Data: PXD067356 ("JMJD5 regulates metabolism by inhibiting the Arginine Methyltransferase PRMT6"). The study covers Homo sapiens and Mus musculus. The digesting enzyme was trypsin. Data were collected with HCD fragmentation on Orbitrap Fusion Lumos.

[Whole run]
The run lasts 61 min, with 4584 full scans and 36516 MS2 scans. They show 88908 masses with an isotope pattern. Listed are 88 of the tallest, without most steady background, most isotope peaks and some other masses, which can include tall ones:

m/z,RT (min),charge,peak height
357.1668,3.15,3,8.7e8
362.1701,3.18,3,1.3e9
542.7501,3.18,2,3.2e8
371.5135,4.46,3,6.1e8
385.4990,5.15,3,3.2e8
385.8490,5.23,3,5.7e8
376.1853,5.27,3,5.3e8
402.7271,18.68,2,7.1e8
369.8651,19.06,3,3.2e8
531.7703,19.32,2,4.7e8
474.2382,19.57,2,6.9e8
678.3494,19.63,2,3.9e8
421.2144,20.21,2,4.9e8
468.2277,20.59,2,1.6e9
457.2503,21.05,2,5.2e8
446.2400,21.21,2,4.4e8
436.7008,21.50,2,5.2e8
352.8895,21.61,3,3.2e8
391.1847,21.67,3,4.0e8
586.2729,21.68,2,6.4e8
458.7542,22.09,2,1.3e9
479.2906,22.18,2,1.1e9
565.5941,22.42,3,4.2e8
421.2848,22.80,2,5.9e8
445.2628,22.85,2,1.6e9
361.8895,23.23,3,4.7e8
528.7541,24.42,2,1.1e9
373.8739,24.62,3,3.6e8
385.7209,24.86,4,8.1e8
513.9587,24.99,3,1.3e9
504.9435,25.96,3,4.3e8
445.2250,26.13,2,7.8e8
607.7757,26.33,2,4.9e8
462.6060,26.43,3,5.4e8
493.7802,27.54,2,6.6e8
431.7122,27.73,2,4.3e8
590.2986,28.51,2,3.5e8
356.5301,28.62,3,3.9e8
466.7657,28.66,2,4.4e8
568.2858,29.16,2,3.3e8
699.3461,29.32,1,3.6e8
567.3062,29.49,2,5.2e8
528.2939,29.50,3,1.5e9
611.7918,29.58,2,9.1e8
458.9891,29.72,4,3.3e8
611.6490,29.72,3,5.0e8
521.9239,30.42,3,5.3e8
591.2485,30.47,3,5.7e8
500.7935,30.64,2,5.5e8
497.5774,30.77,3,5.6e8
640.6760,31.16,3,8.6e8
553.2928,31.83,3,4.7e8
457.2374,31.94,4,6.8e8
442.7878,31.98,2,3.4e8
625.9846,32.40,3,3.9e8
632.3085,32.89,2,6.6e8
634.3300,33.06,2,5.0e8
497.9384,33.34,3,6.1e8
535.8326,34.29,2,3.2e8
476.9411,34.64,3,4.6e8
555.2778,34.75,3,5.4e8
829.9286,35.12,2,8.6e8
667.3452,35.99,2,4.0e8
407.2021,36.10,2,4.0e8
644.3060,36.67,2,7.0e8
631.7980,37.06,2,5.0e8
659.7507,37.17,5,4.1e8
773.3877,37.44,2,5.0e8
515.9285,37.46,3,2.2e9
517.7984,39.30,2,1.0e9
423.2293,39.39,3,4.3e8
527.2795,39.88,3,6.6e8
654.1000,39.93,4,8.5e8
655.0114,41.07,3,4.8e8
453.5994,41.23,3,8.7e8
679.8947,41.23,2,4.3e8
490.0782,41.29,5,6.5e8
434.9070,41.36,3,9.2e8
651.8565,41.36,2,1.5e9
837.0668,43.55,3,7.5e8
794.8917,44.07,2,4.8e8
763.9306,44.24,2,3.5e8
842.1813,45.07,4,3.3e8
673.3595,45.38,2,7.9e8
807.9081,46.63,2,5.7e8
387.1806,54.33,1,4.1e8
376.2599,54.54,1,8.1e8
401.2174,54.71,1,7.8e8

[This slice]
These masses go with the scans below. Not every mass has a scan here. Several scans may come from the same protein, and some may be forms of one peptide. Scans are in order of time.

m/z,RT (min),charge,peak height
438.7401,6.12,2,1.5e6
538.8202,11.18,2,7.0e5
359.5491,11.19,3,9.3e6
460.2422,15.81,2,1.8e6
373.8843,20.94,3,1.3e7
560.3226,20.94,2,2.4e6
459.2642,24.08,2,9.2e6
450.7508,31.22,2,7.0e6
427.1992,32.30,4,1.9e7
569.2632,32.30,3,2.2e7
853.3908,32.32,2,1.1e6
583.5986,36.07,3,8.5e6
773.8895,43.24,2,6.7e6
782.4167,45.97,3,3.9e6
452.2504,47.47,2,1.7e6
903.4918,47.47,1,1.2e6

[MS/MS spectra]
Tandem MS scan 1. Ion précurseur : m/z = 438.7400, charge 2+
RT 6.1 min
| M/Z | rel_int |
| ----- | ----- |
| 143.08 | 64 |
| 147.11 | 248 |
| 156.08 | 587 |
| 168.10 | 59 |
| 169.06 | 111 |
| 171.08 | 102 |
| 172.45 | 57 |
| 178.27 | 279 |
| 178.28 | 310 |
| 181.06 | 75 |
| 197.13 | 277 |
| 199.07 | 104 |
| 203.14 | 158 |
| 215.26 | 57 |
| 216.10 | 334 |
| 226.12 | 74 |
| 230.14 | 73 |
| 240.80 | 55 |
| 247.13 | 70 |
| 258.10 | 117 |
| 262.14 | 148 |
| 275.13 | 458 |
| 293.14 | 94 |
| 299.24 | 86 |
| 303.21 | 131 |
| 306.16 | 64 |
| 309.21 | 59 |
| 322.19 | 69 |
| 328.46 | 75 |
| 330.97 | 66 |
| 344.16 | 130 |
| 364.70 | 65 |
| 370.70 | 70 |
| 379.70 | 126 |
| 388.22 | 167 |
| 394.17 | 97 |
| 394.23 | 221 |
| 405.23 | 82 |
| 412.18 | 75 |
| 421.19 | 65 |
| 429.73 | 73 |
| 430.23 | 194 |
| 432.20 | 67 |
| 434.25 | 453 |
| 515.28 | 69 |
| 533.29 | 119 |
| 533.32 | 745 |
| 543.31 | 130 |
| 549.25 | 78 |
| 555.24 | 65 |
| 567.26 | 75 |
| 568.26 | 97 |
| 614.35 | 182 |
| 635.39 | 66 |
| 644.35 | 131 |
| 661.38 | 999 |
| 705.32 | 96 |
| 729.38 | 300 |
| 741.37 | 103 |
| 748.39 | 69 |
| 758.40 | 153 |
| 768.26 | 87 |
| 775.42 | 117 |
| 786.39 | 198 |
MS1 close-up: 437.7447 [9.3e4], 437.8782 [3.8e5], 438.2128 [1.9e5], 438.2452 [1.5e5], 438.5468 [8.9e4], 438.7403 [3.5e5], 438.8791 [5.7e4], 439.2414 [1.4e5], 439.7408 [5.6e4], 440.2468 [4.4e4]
Peptide: TNQVMRK, 99%
Protein: Nuclear receptor corepressor 1 (NCOR1, O75376)
Fragment matches: [(661.38, "y5+"), (533.32, "y4+"), (434.25, "y3+"), (216.10, "b2+"), (147.11, "y1+"), (430.23, "p-NH3++"), (388.22, "y6++"), (758.40, "y6-NH3+"), (644.35, "y5-NH3+"), (303.21, "y2+"), (344.16, "b3+"), (379.70, "y6-NH3++"), (775.42, "y6+"), (199.07, "b2-NH3+"), (429.73, "p-H2O++"), (515.28, "QVMR internal")]

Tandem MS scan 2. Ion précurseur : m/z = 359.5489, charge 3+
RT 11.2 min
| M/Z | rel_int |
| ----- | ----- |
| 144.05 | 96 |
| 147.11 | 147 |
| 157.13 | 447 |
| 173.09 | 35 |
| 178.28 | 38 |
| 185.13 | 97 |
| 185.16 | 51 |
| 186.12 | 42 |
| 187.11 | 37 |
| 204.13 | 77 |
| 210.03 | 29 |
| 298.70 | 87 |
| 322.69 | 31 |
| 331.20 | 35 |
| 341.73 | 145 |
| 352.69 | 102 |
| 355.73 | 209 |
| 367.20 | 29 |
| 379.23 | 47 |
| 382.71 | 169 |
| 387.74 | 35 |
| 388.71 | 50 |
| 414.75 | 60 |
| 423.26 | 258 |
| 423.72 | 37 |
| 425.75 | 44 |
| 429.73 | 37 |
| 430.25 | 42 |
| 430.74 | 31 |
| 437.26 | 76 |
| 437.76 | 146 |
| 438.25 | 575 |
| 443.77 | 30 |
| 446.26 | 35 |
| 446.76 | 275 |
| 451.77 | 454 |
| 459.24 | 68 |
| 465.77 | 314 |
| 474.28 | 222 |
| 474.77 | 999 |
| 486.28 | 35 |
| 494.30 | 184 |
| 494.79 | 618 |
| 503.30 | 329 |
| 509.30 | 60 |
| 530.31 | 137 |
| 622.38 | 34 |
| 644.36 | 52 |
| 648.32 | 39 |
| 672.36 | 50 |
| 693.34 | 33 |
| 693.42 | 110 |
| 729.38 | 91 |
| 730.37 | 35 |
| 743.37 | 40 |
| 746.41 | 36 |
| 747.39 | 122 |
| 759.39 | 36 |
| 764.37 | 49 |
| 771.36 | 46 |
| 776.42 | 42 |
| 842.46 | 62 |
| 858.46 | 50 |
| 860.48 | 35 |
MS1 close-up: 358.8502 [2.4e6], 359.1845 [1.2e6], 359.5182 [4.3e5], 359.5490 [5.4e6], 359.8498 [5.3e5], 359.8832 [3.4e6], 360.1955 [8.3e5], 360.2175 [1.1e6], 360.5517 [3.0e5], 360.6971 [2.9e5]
Peptide: ALVRRNYGK, 99%
Protein: Nuclear receptor corepressor 1 (NCOR1, O75376)
Fragment matches: [(494.79, "y8-NH3++"), (438.25, "y7-NH3++"), (157.13, "a2+"), (503.30, "y8++"), (465.77, "b8++"), (446.76, "y7++"), (355.73, "b6++"), (147.11, "y1+"), (693.42, "b6-NH3+"), (185.13, "b2+"), (298.70, "b5++"), (204.13, "y2+"), (437.26, "b7++"), (388.71, "y6-NH3++"), (776.42, "y6-NH3+"), (186.12, "y2-H2O+"), (187.11, "y2-NH3+"), (367.20, "y3+")]

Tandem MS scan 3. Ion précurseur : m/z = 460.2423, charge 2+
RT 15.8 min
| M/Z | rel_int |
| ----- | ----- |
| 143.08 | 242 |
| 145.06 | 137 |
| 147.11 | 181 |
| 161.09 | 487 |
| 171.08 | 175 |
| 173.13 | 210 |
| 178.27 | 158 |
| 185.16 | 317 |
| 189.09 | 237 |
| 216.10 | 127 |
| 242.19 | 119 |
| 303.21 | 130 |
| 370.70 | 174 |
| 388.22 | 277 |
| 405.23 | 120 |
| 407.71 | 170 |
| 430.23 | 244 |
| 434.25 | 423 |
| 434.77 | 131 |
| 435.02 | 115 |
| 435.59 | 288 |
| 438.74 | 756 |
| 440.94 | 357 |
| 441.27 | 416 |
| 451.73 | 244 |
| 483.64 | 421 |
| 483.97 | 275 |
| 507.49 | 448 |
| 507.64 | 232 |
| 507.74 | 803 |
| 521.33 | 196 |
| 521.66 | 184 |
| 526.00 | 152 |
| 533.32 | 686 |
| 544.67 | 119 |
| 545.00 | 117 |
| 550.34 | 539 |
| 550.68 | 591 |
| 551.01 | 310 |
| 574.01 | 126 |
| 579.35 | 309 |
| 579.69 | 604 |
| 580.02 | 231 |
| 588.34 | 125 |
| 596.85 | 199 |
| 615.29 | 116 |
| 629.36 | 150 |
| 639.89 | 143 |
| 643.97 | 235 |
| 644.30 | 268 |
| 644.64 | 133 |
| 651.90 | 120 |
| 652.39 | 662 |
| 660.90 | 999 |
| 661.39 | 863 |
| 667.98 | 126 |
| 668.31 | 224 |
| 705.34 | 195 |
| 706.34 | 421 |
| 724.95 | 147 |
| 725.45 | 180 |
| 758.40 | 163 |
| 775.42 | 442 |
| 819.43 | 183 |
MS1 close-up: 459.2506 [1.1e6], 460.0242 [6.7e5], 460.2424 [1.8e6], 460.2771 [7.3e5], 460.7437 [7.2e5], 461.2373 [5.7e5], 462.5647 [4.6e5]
Relative to scan 1, the neutral mass is about 43.00 Da heavier. Recurring here: scan 1's y1+, y2+, y3+, y4+, y6+ and y6++.
Peptide: [Carbamyl]-TNQVMRK, 90%
Protein: Nuclear receptor corepressor 1 (NCOR1, O75376)
Fragment matches: [(533.32, "y4+"), (775.42, "y6+"), (434.25, "y3+"), (388.22, "y6++"), (451.73, "p-NH3++"), (147.11, "y1+"), (758.40, "y6-NH3+"), (145.06, "b1+"), (303.21, "y2+")]

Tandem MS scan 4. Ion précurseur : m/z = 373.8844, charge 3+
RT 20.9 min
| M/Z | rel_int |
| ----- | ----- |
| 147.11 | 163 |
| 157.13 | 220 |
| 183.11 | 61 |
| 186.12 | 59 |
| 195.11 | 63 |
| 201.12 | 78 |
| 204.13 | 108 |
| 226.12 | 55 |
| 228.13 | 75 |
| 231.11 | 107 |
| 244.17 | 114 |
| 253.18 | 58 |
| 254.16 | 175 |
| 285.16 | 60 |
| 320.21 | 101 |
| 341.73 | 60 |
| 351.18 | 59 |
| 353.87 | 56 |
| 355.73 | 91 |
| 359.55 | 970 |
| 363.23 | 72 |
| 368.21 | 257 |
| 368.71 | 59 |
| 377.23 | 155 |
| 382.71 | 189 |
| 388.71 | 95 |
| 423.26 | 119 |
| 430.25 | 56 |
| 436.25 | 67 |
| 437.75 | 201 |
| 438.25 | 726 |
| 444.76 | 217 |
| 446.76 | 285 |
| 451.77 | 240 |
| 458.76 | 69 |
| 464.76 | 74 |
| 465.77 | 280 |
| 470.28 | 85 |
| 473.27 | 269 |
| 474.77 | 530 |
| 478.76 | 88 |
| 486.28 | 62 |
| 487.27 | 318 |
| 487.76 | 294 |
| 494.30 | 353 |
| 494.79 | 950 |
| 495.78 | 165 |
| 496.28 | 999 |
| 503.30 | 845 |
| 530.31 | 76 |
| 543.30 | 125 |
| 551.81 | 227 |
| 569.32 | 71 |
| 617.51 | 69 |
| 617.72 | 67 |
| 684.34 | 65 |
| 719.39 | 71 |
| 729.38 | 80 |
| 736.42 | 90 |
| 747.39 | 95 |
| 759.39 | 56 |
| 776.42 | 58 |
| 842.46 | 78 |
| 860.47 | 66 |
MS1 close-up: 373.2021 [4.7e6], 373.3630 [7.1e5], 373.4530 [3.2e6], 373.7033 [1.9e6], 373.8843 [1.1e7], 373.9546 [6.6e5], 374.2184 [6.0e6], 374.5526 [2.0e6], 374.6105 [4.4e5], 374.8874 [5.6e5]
Relative to scan 2, the neutral mass is about 43.01 Da heavier. Shared peaks include scan 2's y1+, y2+, y7++ and y8++. Moved by the same mass, divided by the ion's charge: that scan's b2+ to 228.13, b5++ to 320.21, b6++ to 377.23, b7++ to 458.76, b8++ to 487.27.
Peptide: [Carbamyl]-ALVRRNYGK, 85%
Protein: Nuclear receptor corepressor 1 (NCOR1, O75376)
Fragment matches: [(494.79, "y8-NH3++"), (503.30, "y8++"), (438.25, "y7-NH3++"), (487.27, "b8++"), (446.76, "y7++"), (368.21, "p-NH3+++"), (147.11, "y1+"), (377.23, "b6++"), (204.13, "y2+"), (320.21, "b5++"), (388.71, "y6-NH3++"), (736.42, "b6-NH3+"), (478.76, "b8-NH3++"), (228.13, "b2+"), (458.76, "b7++"), (186.12, "y2-H2O+"), (368.71, "b6-NH3++"), (776.42, "y6-NH3+")]

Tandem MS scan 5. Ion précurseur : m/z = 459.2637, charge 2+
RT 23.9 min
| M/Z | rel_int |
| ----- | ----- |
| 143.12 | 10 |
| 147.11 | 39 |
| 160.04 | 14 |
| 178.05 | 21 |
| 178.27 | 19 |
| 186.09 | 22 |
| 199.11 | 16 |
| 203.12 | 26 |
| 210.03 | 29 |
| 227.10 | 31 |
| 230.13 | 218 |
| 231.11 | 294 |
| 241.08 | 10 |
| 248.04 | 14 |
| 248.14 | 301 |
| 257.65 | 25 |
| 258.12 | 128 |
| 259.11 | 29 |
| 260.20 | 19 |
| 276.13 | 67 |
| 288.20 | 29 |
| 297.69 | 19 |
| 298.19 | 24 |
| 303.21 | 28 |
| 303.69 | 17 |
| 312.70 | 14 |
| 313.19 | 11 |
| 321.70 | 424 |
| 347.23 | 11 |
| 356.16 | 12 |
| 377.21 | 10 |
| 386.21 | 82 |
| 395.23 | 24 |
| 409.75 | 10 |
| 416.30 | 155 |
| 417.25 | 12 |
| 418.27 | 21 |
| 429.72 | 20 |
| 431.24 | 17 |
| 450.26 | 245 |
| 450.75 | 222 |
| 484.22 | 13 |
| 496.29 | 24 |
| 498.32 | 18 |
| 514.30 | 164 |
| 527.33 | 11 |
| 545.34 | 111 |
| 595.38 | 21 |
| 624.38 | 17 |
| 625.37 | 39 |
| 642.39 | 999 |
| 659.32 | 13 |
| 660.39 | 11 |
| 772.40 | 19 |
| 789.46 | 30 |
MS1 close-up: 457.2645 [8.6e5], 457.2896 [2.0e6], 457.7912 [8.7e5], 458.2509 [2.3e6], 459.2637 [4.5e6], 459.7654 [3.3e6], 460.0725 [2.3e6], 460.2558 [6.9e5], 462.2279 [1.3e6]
Peptide: QFPEIRK, 99%
Protein: Nuclear receptor corepressor 1 (NCOR1, O75376) (or a close relative)
Fragment matches: [(642.39, "y5+"), (321.70, "y5++"), (248.14, "a2+"), (450.26, "p-H2O++"), (450.75, "p-NH3++"), (416.30, "y3+"), (258.12, "b2-H2O+"), (545.34, "y4+"), (386.21, "b6++"), (276.13, "b2+"), (625.37, "y5-NH3+"), (147.11, "y1+"), (227.10, "PE internal"), (789.46, "y6+"), (259.11, "b2-NH3+"), (303.21, "y2+"), (395.23, "y6++"), (496.29, "PEIR internal"), (624.38, "y5-H2O+"), (199.11, "PE-CO internal"), (312.70, "y5-H2O++"), (484.22, "b4-H2O+"), (356.16, "b3-NH3+"), (313.19, "y5-NH3++"), (527.33, "y4-H2O+"), (377.21, "b6-H2O++")]

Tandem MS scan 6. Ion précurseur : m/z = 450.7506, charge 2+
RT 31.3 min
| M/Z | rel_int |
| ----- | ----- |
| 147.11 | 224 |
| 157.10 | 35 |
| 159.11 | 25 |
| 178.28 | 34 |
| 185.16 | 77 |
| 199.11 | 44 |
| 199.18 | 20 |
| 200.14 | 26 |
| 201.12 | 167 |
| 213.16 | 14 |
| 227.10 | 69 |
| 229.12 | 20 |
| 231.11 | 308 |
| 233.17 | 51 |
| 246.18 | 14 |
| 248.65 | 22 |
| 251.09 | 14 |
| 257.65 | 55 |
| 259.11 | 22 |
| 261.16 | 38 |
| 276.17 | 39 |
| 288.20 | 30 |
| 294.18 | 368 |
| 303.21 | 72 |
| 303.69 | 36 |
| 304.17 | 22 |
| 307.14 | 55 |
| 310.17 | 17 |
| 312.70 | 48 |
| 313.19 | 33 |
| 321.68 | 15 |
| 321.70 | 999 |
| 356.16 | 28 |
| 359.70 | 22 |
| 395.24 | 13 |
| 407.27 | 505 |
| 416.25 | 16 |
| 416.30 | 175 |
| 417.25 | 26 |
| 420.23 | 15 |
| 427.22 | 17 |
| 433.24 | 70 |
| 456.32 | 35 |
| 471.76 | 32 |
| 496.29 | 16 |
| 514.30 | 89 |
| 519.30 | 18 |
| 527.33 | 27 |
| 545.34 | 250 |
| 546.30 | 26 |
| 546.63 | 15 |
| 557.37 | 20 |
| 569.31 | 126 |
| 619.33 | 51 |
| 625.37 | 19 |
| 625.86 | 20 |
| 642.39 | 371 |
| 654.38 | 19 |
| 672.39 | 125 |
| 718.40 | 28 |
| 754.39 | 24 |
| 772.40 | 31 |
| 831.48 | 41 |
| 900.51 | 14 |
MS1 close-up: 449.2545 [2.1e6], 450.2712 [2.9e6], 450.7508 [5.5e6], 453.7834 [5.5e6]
Against scan 5, the neutral mass is about 17.03 Da lighter. Shared peaks include that scan's y1+, y2+, y3+, y4+, y5+, y5++ and y6++. Moved by the same mass: scan 5's b2+ to 259.11.
Peptide: [Gln->pyro-Glu]-QFPEIRK, 99%
Protein: Nuclear receptor corepressor 1 (NCOR1, O75376) (or a close relative)
Fragment matches: [(321.70, "y5++"), (642.39, "y5+"), (231.11, "a2+"), (545.34, "y4+"), (147.11, "y1+"), (416.30, "y3+"), (303.21, "y2+"), (227.10, "PE internal"), (312.70, "y5-H2O++"), (199.11, "PE-CO internal"), (313.19, "y5-NH3++"), (356.16, "b3+"), (527.33, "y4-H2O+"), (754.39, "b6+"), (259.11, "b2+"), (625.37, "y5-NH3+"), (496.29, "PEIR internal"), (395.24, "y6++")]

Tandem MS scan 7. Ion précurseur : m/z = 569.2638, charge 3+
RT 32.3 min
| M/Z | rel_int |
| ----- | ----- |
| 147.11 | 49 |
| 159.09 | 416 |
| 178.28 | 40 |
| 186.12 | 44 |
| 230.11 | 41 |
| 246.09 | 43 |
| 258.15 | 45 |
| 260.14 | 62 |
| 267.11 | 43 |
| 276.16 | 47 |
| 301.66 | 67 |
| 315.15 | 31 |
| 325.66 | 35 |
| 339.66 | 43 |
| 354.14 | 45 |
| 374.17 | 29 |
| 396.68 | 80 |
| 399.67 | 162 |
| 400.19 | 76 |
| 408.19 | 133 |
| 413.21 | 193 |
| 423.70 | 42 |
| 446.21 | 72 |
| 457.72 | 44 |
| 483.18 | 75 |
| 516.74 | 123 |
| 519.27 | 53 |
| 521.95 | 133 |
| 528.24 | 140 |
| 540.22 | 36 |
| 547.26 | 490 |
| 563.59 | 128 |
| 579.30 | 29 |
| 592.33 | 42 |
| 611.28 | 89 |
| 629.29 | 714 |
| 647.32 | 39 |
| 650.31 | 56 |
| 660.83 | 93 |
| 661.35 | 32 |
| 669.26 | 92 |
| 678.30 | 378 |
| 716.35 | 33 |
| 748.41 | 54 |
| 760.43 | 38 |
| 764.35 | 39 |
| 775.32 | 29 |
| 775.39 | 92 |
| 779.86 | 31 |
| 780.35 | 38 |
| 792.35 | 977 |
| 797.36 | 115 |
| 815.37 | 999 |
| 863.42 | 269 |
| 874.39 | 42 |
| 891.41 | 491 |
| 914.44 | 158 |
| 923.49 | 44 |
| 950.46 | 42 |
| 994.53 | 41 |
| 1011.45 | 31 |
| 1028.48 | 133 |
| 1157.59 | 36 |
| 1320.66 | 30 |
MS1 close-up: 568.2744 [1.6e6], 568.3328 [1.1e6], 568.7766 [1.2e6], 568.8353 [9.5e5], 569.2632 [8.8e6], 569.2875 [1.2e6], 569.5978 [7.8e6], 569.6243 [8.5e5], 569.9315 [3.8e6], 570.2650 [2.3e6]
Peptide: DRQFMNVWTDHEK, 99%
Protein: Nuclear receptor corepressor 1 (NCOR1, O75376)
Fragment matches: [(815.37, "y6+"), (792.35, "b6+"), (629.29, "y5+"), (891.41, "b7+"), (547.26, "b4+"), (159.09, "imm(W)"), (678.30, "b5+"), (863.42, "a7+"), (413.21, "y3+"), (399.67, "y6-NH3++"), (914.44, "y7+"), (528.24, "y4+"), (408.19, "y6++"), (1028.48, "y8+"), (563.59, "p-NH3+++"), (797.36, "y6-H2O+"), (611.28, "y5-H2O+"), (396.68, "b6++"), (400.19, "b3+"), (483.18, "TDHE internal"), (446.21, "b7++"), (650.31, "a5+"), (519.27, "a4+"), (147.11, "y1+"), (276.16, "y2+"), (354.14, "TDH internal"), (258.15, "y2-H2O+"), (457.72, "y7++"), (246.09, "MN internal"), (267.11, "HE internal"), (339.66, "b5++"), (874.39, "b7-NH3+"), (764.35, "a6+"), (540.22, "WTDH internal"), (315.15, "y5++"), (1011.45, "y8-NH3+"), (775.32, "b6-NH3+")]
Probable second peptide in the scan: GVTQYYAYVTERQK/3 at m/z 569.29, with y6+ 760.43, y7+ 923.49, y8+ 994.53, y9+ 1157.59, y10+ 1320.66

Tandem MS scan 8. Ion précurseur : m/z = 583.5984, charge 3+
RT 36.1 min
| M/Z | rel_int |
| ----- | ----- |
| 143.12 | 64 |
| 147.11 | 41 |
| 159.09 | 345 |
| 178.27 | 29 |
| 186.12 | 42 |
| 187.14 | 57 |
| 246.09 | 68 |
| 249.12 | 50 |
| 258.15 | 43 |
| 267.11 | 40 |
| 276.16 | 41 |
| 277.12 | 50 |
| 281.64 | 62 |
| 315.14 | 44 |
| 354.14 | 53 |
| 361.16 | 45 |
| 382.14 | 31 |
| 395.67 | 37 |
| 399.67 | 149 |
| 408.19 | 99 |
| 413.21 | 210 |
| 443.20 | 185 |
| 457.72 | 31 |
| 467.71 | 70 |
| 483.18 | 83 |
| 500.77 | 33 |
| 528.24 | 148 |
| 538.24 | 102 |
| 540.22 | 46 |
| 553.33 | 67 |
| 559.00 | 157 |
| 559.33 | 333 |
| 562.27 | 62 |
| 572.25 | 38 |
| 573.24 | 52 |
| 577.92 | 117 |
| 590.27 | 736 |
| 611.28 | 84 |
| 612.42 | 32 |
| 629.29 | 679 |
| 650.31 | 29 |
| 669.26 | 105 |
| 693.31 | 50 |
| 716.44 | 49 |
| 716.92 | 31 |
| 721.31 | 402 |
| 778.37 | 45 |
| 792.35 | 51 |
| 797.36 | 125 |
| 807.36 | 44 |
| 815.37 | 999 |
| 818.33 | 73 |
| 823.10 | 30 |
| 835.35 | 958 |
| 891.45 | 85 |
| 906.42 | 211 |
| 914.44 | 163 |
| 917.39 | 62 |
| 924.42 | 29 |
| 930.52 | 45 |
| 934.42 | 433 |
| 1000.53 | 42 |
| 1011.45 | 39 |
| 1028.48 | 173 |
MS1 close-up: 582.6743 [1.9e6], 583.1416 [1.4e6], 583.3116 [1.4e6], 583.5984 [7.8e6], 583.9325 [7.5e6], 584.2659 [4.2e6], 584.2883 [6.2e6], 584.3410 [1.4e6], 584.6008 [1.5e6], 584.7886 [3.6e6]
Against scan 7, this peptide measures about 43.00 Da heavier. The peaks in common include that scan's y3+, y4+, y5+, y6+, y6++, y7+, y7++ and y8+. Shifted by that mass, divided by the ion's charge: scan 7's b3+ to 443.20, b4+ to 590.27, b5+ to 721.31, b5++ to 361.16, b6+ to 835.35.
Peptide: [Carbamyl]-DRQFMNVWTDHEK, 90%
Protein: Nuclear receptor corepressor 1 (NCOR1, O75376)
Fragment matches: [(815.37, "y6+"), (835.35, "b6+"), (590.27, "b4+"), (629.29, "y5+"), (934.42, "b7+"), (721.31, "b5+"), (159.09, "imm(W)"), (906.42, "a7+"), (413.21, "y3+"), (443.20, "b3+"), (1028.48, "y8+"), (914.44, "y7+"), (399.67, "y6-NH3++"), (528.24, "y4+"), (797.36, "y6-H2O+"), (577.92, "p-NH3+++"), (408.19, "y6++"), (611.28, "b9++"), (483.18, "TDHE internal"), (818.33, "b6-NH3+"), (467.71, "b7++"), (246.09, "MN internal"), (562.27, "a4+"), (917.39, "b7-NH3+"), (354.14, "TDH internal"), (573.24, "b4-NH3+"), (693.31, "a5+"), (540.22, "WTDH internal"), (361.16, "b5++"), (807.36, "a6+"), (315.14, "b2+"), (258.15, "y2-H2O+"), (276.16, "y2+"), (147.11, "y1+"), (267.11, "HE internal"), (1011.45, "y8-NH3+"), (572.25, "b4-H2O+"), (457.72, "y7++"), (382.14, "DHE internal")]

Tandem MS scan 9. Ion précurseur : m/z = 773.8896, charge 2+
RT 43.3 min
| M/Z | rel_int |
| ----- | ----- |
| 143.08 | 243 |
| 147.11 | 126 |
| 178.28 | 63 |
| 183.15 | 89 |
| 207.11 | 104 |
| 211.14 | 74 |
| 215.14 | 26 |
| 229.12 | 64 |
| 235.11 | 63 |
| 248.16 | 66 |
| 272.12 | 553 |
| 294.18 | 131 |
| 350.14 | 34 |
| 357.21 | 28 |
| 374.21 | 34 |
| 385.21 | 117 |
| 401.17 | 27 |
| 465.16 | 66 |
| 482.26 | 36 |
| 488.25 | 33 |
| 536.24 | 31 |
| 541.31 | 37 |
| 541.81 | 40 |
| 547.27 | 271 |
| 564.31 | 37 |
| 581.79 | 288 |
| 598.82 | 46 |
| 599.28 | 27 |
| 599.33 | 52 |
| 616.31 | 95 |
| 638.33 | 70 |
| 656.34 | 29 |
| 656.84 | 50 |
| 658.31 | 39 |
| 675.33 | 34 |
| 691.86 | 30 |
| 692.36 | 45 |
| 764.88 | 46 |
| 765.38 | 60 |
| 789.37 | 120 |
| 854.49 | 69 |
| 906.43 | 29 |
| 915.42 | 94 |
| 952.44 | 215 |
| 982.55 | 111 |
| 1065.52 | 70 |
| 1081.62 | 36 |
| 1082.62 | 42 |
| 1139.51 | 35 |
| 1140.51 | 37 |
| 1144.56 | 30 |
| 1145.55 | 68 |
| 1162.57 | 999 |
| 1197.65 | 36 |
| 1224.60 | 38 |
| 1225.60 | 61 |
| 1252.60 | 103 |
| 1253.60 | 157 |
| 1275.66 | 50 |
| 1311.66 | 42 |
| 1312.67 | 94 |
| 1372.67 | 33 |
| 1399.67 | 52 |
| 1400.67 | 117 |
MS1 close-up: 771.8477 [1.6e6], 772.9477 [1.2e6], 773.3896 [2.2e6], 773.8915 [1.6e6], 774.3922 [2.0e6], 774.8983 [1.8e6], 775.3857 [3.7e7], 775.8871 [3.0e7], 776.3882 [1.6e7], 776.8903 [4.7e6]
Peptide: [Carbamyl]-VELPLYNQPSDTK, 85%
Protein: Nuclear receptor corepressor 1 (NCOR1, O75376)
Fragment matches: [(1162.57, "y10+"), (272.12, "b2+"), (581.79, "y10++"), (547.27, "y5+"), (143.08, "b1+"), (952.44, "y8+"), (147.11, "y1+"), (789.37, "y7+"), (385.21, "b3+"), (1400.67, "b12+"), (616.31, "PLYNQ internal"), (183.15, "LP-CO internal"), (211.14, "LP internal"), (1065.52, "y9+"), (638.33, "y11++"), (1145.55, "y10-NH3+"), (248.16, "y2+"), (765.38, "p-NH3++"), (1275.66, "y11+"), (764.88, "p-H2O++"), (658.31, "y6-NH3+"), (482.26, "b4+"), (374.21, "PLY internal"), (675.33, "y6+"), (488.25, "PLYN internal"), (1372.67, "a12+"), (1144.56, "y10-H2O+"), (357.21, "a3+"), (401.17, "PSDT internal")]

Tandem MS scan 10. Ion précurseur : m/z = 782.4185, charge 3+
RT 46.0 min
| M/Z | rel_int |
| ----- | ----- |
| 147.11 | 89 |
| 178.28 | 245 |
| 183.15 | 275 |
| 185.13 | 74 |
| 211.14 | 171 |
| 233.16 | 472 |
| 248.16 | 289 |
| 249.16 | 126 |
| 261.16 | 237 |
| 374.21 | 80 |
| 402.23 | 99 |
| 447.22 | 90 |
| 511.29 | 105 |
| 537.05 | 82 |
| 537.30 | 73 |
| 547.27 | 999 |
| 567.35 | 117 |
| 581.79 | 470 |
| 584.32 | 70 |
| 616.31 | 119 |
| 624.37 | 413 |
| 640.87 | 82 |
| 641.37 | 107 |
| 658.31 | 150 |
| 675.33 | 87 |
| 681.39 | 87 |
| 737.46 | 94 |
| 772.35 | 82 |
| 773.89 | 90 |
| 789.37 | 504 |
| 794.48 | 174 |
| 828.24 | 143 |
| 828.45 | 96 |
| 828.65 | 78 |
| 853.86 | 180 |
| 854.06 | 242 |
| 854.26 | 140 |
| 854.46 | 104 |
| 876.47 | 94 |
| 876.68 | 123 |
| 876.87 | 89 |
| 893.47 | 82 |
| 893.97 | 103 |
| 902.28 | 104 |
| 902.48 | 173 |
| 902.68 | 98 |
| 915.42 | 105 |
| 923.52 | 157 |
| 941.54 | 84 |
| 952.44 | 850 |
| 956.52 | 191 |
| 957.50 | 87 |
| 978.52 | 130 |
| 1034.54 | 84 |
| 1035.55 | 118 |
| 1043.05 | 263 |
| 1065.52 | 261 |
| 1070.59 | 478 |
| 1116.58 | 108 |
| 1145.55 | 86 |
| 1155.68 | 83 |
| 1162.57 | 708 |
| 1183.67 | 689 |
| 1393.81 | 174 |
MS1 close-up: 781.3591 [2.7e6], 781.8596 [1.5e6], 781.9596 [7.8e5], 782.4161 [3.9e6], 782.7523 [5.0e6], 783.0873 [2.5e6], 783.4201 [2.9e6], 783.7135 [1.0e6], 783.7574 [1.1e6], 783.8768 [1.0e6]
Against scan 9, this peptide measures about 798.47 Da heavier. Recurring here: scan 9's y2+, y5+, y6+, y7+, y8+, y9+, y10+ and y10++. Shifted by that mass: that scan's b1+ to 941.54 (b9+ here), b2+ to 1070.59 (b10+ here), b3+ to 1183.67 (b11+ here).
Peptide: IFEGLGPKVELPLYNQPSDTK, 99%
Protein: Nuclear receptor corepressor 1 (NCOR1, O75376)
Fragment matches: [(547.27, "y5+"), (952.44, "y8+"), (1162.57, "y10+"), (1183.67, "b11+"), (789.37, "y7+"), (1070.59, "b10+"), (233.16, "a2+"), (581.79, "y10++"), (248.16, "y2+"), (183.15, "LP-CO internal"), (1043.05, "y19++"), (1065.52, "y9+"), (261.16, "b2+"), (1393.81, "b13+"), (211.14, "LP internal"), (658.31, "y6-NH3+"), (978.52, "y18++"), (616.31, "PLYNQ internal"), (567.35, "PKVEL internal"), (1116.58, "y20++"), (641.37, "b12++ iso1"), (893.97, "y16++ iso1"), (447.22, "b4+"), (147.11, "y1+"), (675.33, "y6+"), (1145.55, "y10-NH3+"), (941.54, "b9+"), (1034.54, "y19-NH3++"), (1155.68, "a11+"), (893.47, "y16++"), (772.35, "y7-NH3+"), (640.87, "b12++"), (374.21, "PLY internal")]

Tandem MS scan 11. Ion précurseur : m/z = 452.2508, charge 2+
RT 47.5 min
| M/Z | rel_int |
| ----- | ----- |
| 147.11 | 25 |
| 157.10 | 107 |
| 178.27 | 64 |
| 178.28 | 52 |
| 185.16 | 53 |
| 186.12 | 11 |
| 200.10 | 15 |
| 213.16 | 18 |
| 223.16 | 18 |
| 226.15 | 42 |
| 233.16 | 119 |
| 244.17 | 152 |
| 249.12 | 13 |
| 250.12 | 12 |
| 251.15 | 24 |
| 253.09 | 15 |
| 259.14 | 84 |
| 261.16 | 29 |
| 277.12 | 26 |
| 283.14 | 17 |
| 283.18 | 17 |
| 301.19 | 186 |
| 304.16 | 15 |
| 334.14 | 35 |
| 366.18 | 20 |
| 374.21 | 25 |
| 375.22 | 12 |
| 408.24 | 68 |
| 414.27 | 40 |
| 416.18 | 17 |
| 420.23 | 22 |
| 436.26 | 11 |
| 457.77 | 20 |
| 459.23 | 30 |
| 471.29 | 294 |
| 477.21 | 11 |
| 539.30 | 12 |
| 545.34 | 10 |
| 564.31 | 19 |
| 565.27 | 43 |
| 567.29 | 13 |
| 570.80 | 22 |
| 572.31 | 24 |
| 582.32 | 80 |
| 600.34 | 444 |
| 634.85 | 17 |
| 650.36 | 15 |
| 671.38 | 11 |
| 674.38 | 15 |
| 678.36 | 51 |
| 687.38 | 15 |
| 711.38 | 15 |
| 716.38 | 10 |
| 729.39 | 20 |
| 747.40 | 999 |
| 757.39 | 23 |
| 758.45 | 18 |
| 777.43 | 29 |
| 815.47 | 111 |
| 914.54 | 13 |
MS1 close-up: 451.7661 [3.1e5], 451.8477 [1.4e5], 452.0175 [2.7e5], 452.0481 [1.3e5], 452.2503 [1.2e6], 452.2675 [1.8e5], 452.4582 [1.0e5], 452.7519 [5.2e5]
Peptide: [Carbamyl]-IFEGLGPK, 85%
Protein: Nuclear receptor corepressor 1 (NCOR1, O75376)
Fragment matches: [(747.40, "y7+"), (600.34, "y6+"), (471.29, "y5+"), (301.19, "y3+"), (244.17, "y2+"), (157.10, "b1+"), (582.32, "y6-H2O+"), (226.15, "y2-H2O+"), (414.27, "y4+"), (334.14, "FEG internal"), (277.12, "FE internal"), (147.11, "y1+"), (374.21, "y7++"), (757.39, "b7+"), (729.39, "y7-H2O+"), (283.18, "y3-H2O+"), (304.16, "b2+"), (249.12, "FE-CO internal")]

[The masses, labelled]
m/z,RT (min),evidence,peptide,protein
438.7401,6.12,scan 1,TNQVMRK,NCOR1
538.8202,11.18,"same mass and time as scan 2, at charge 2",ALVRRNYGK,NCOR1
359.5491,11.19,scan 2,ALVRRNYGK,NCOR1
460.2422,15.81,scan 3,[Carbamyl]-TNQVMRK,NCOR1
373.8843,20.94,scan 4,[Carbamyl]-ALVRRNYGK,NCOR1
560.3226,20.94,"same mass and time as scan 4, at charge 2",[Carbamyl]-ALVRRNYGK,NCOR1
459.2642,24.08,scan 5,QFPEIRK,NCOR1 (or a close relative)
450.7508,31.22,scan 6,[Gln->pyro-Glu]-QFPEIRK,NCOR1 (or a close relative)
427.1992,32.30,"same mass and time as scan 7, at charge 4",DRQFMNVWTDHEK,NCOR1
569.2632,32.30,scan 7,DRQFMNVWTDHEK,NCOR1
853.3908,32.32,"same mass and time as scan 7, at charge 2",DRQFMNVWTDHEK,NCOR1
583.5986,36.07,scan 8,[Carbamyl]-DRQFMNVWTDHEK,NCOR1
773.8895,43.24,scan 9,[Carbamyl]-VELPLYNQPSDTK,NCOR1
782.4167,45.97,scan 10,IFEGLGPKVELPLYNQPSDTK,NCOR1
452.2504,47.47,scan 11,[Carbamyl]-IFEGLGPK,NCOR1
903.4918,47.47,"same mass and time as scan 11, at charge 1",[Carbamyl]-IFEGLGPK,NCOR1

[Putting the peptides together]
- Scans 1, 2, 3, 4, 5, 6, 7, 8, 9, 10 and 11: 7 peptides of Nuclear receptor corepressor 1 (NCOR1, O75376). These scans cover residues 253-273, 281-287, 345-351, 433-445 and 489-497 of its 2440 residues. 1 of the peptides could also come from a close relative.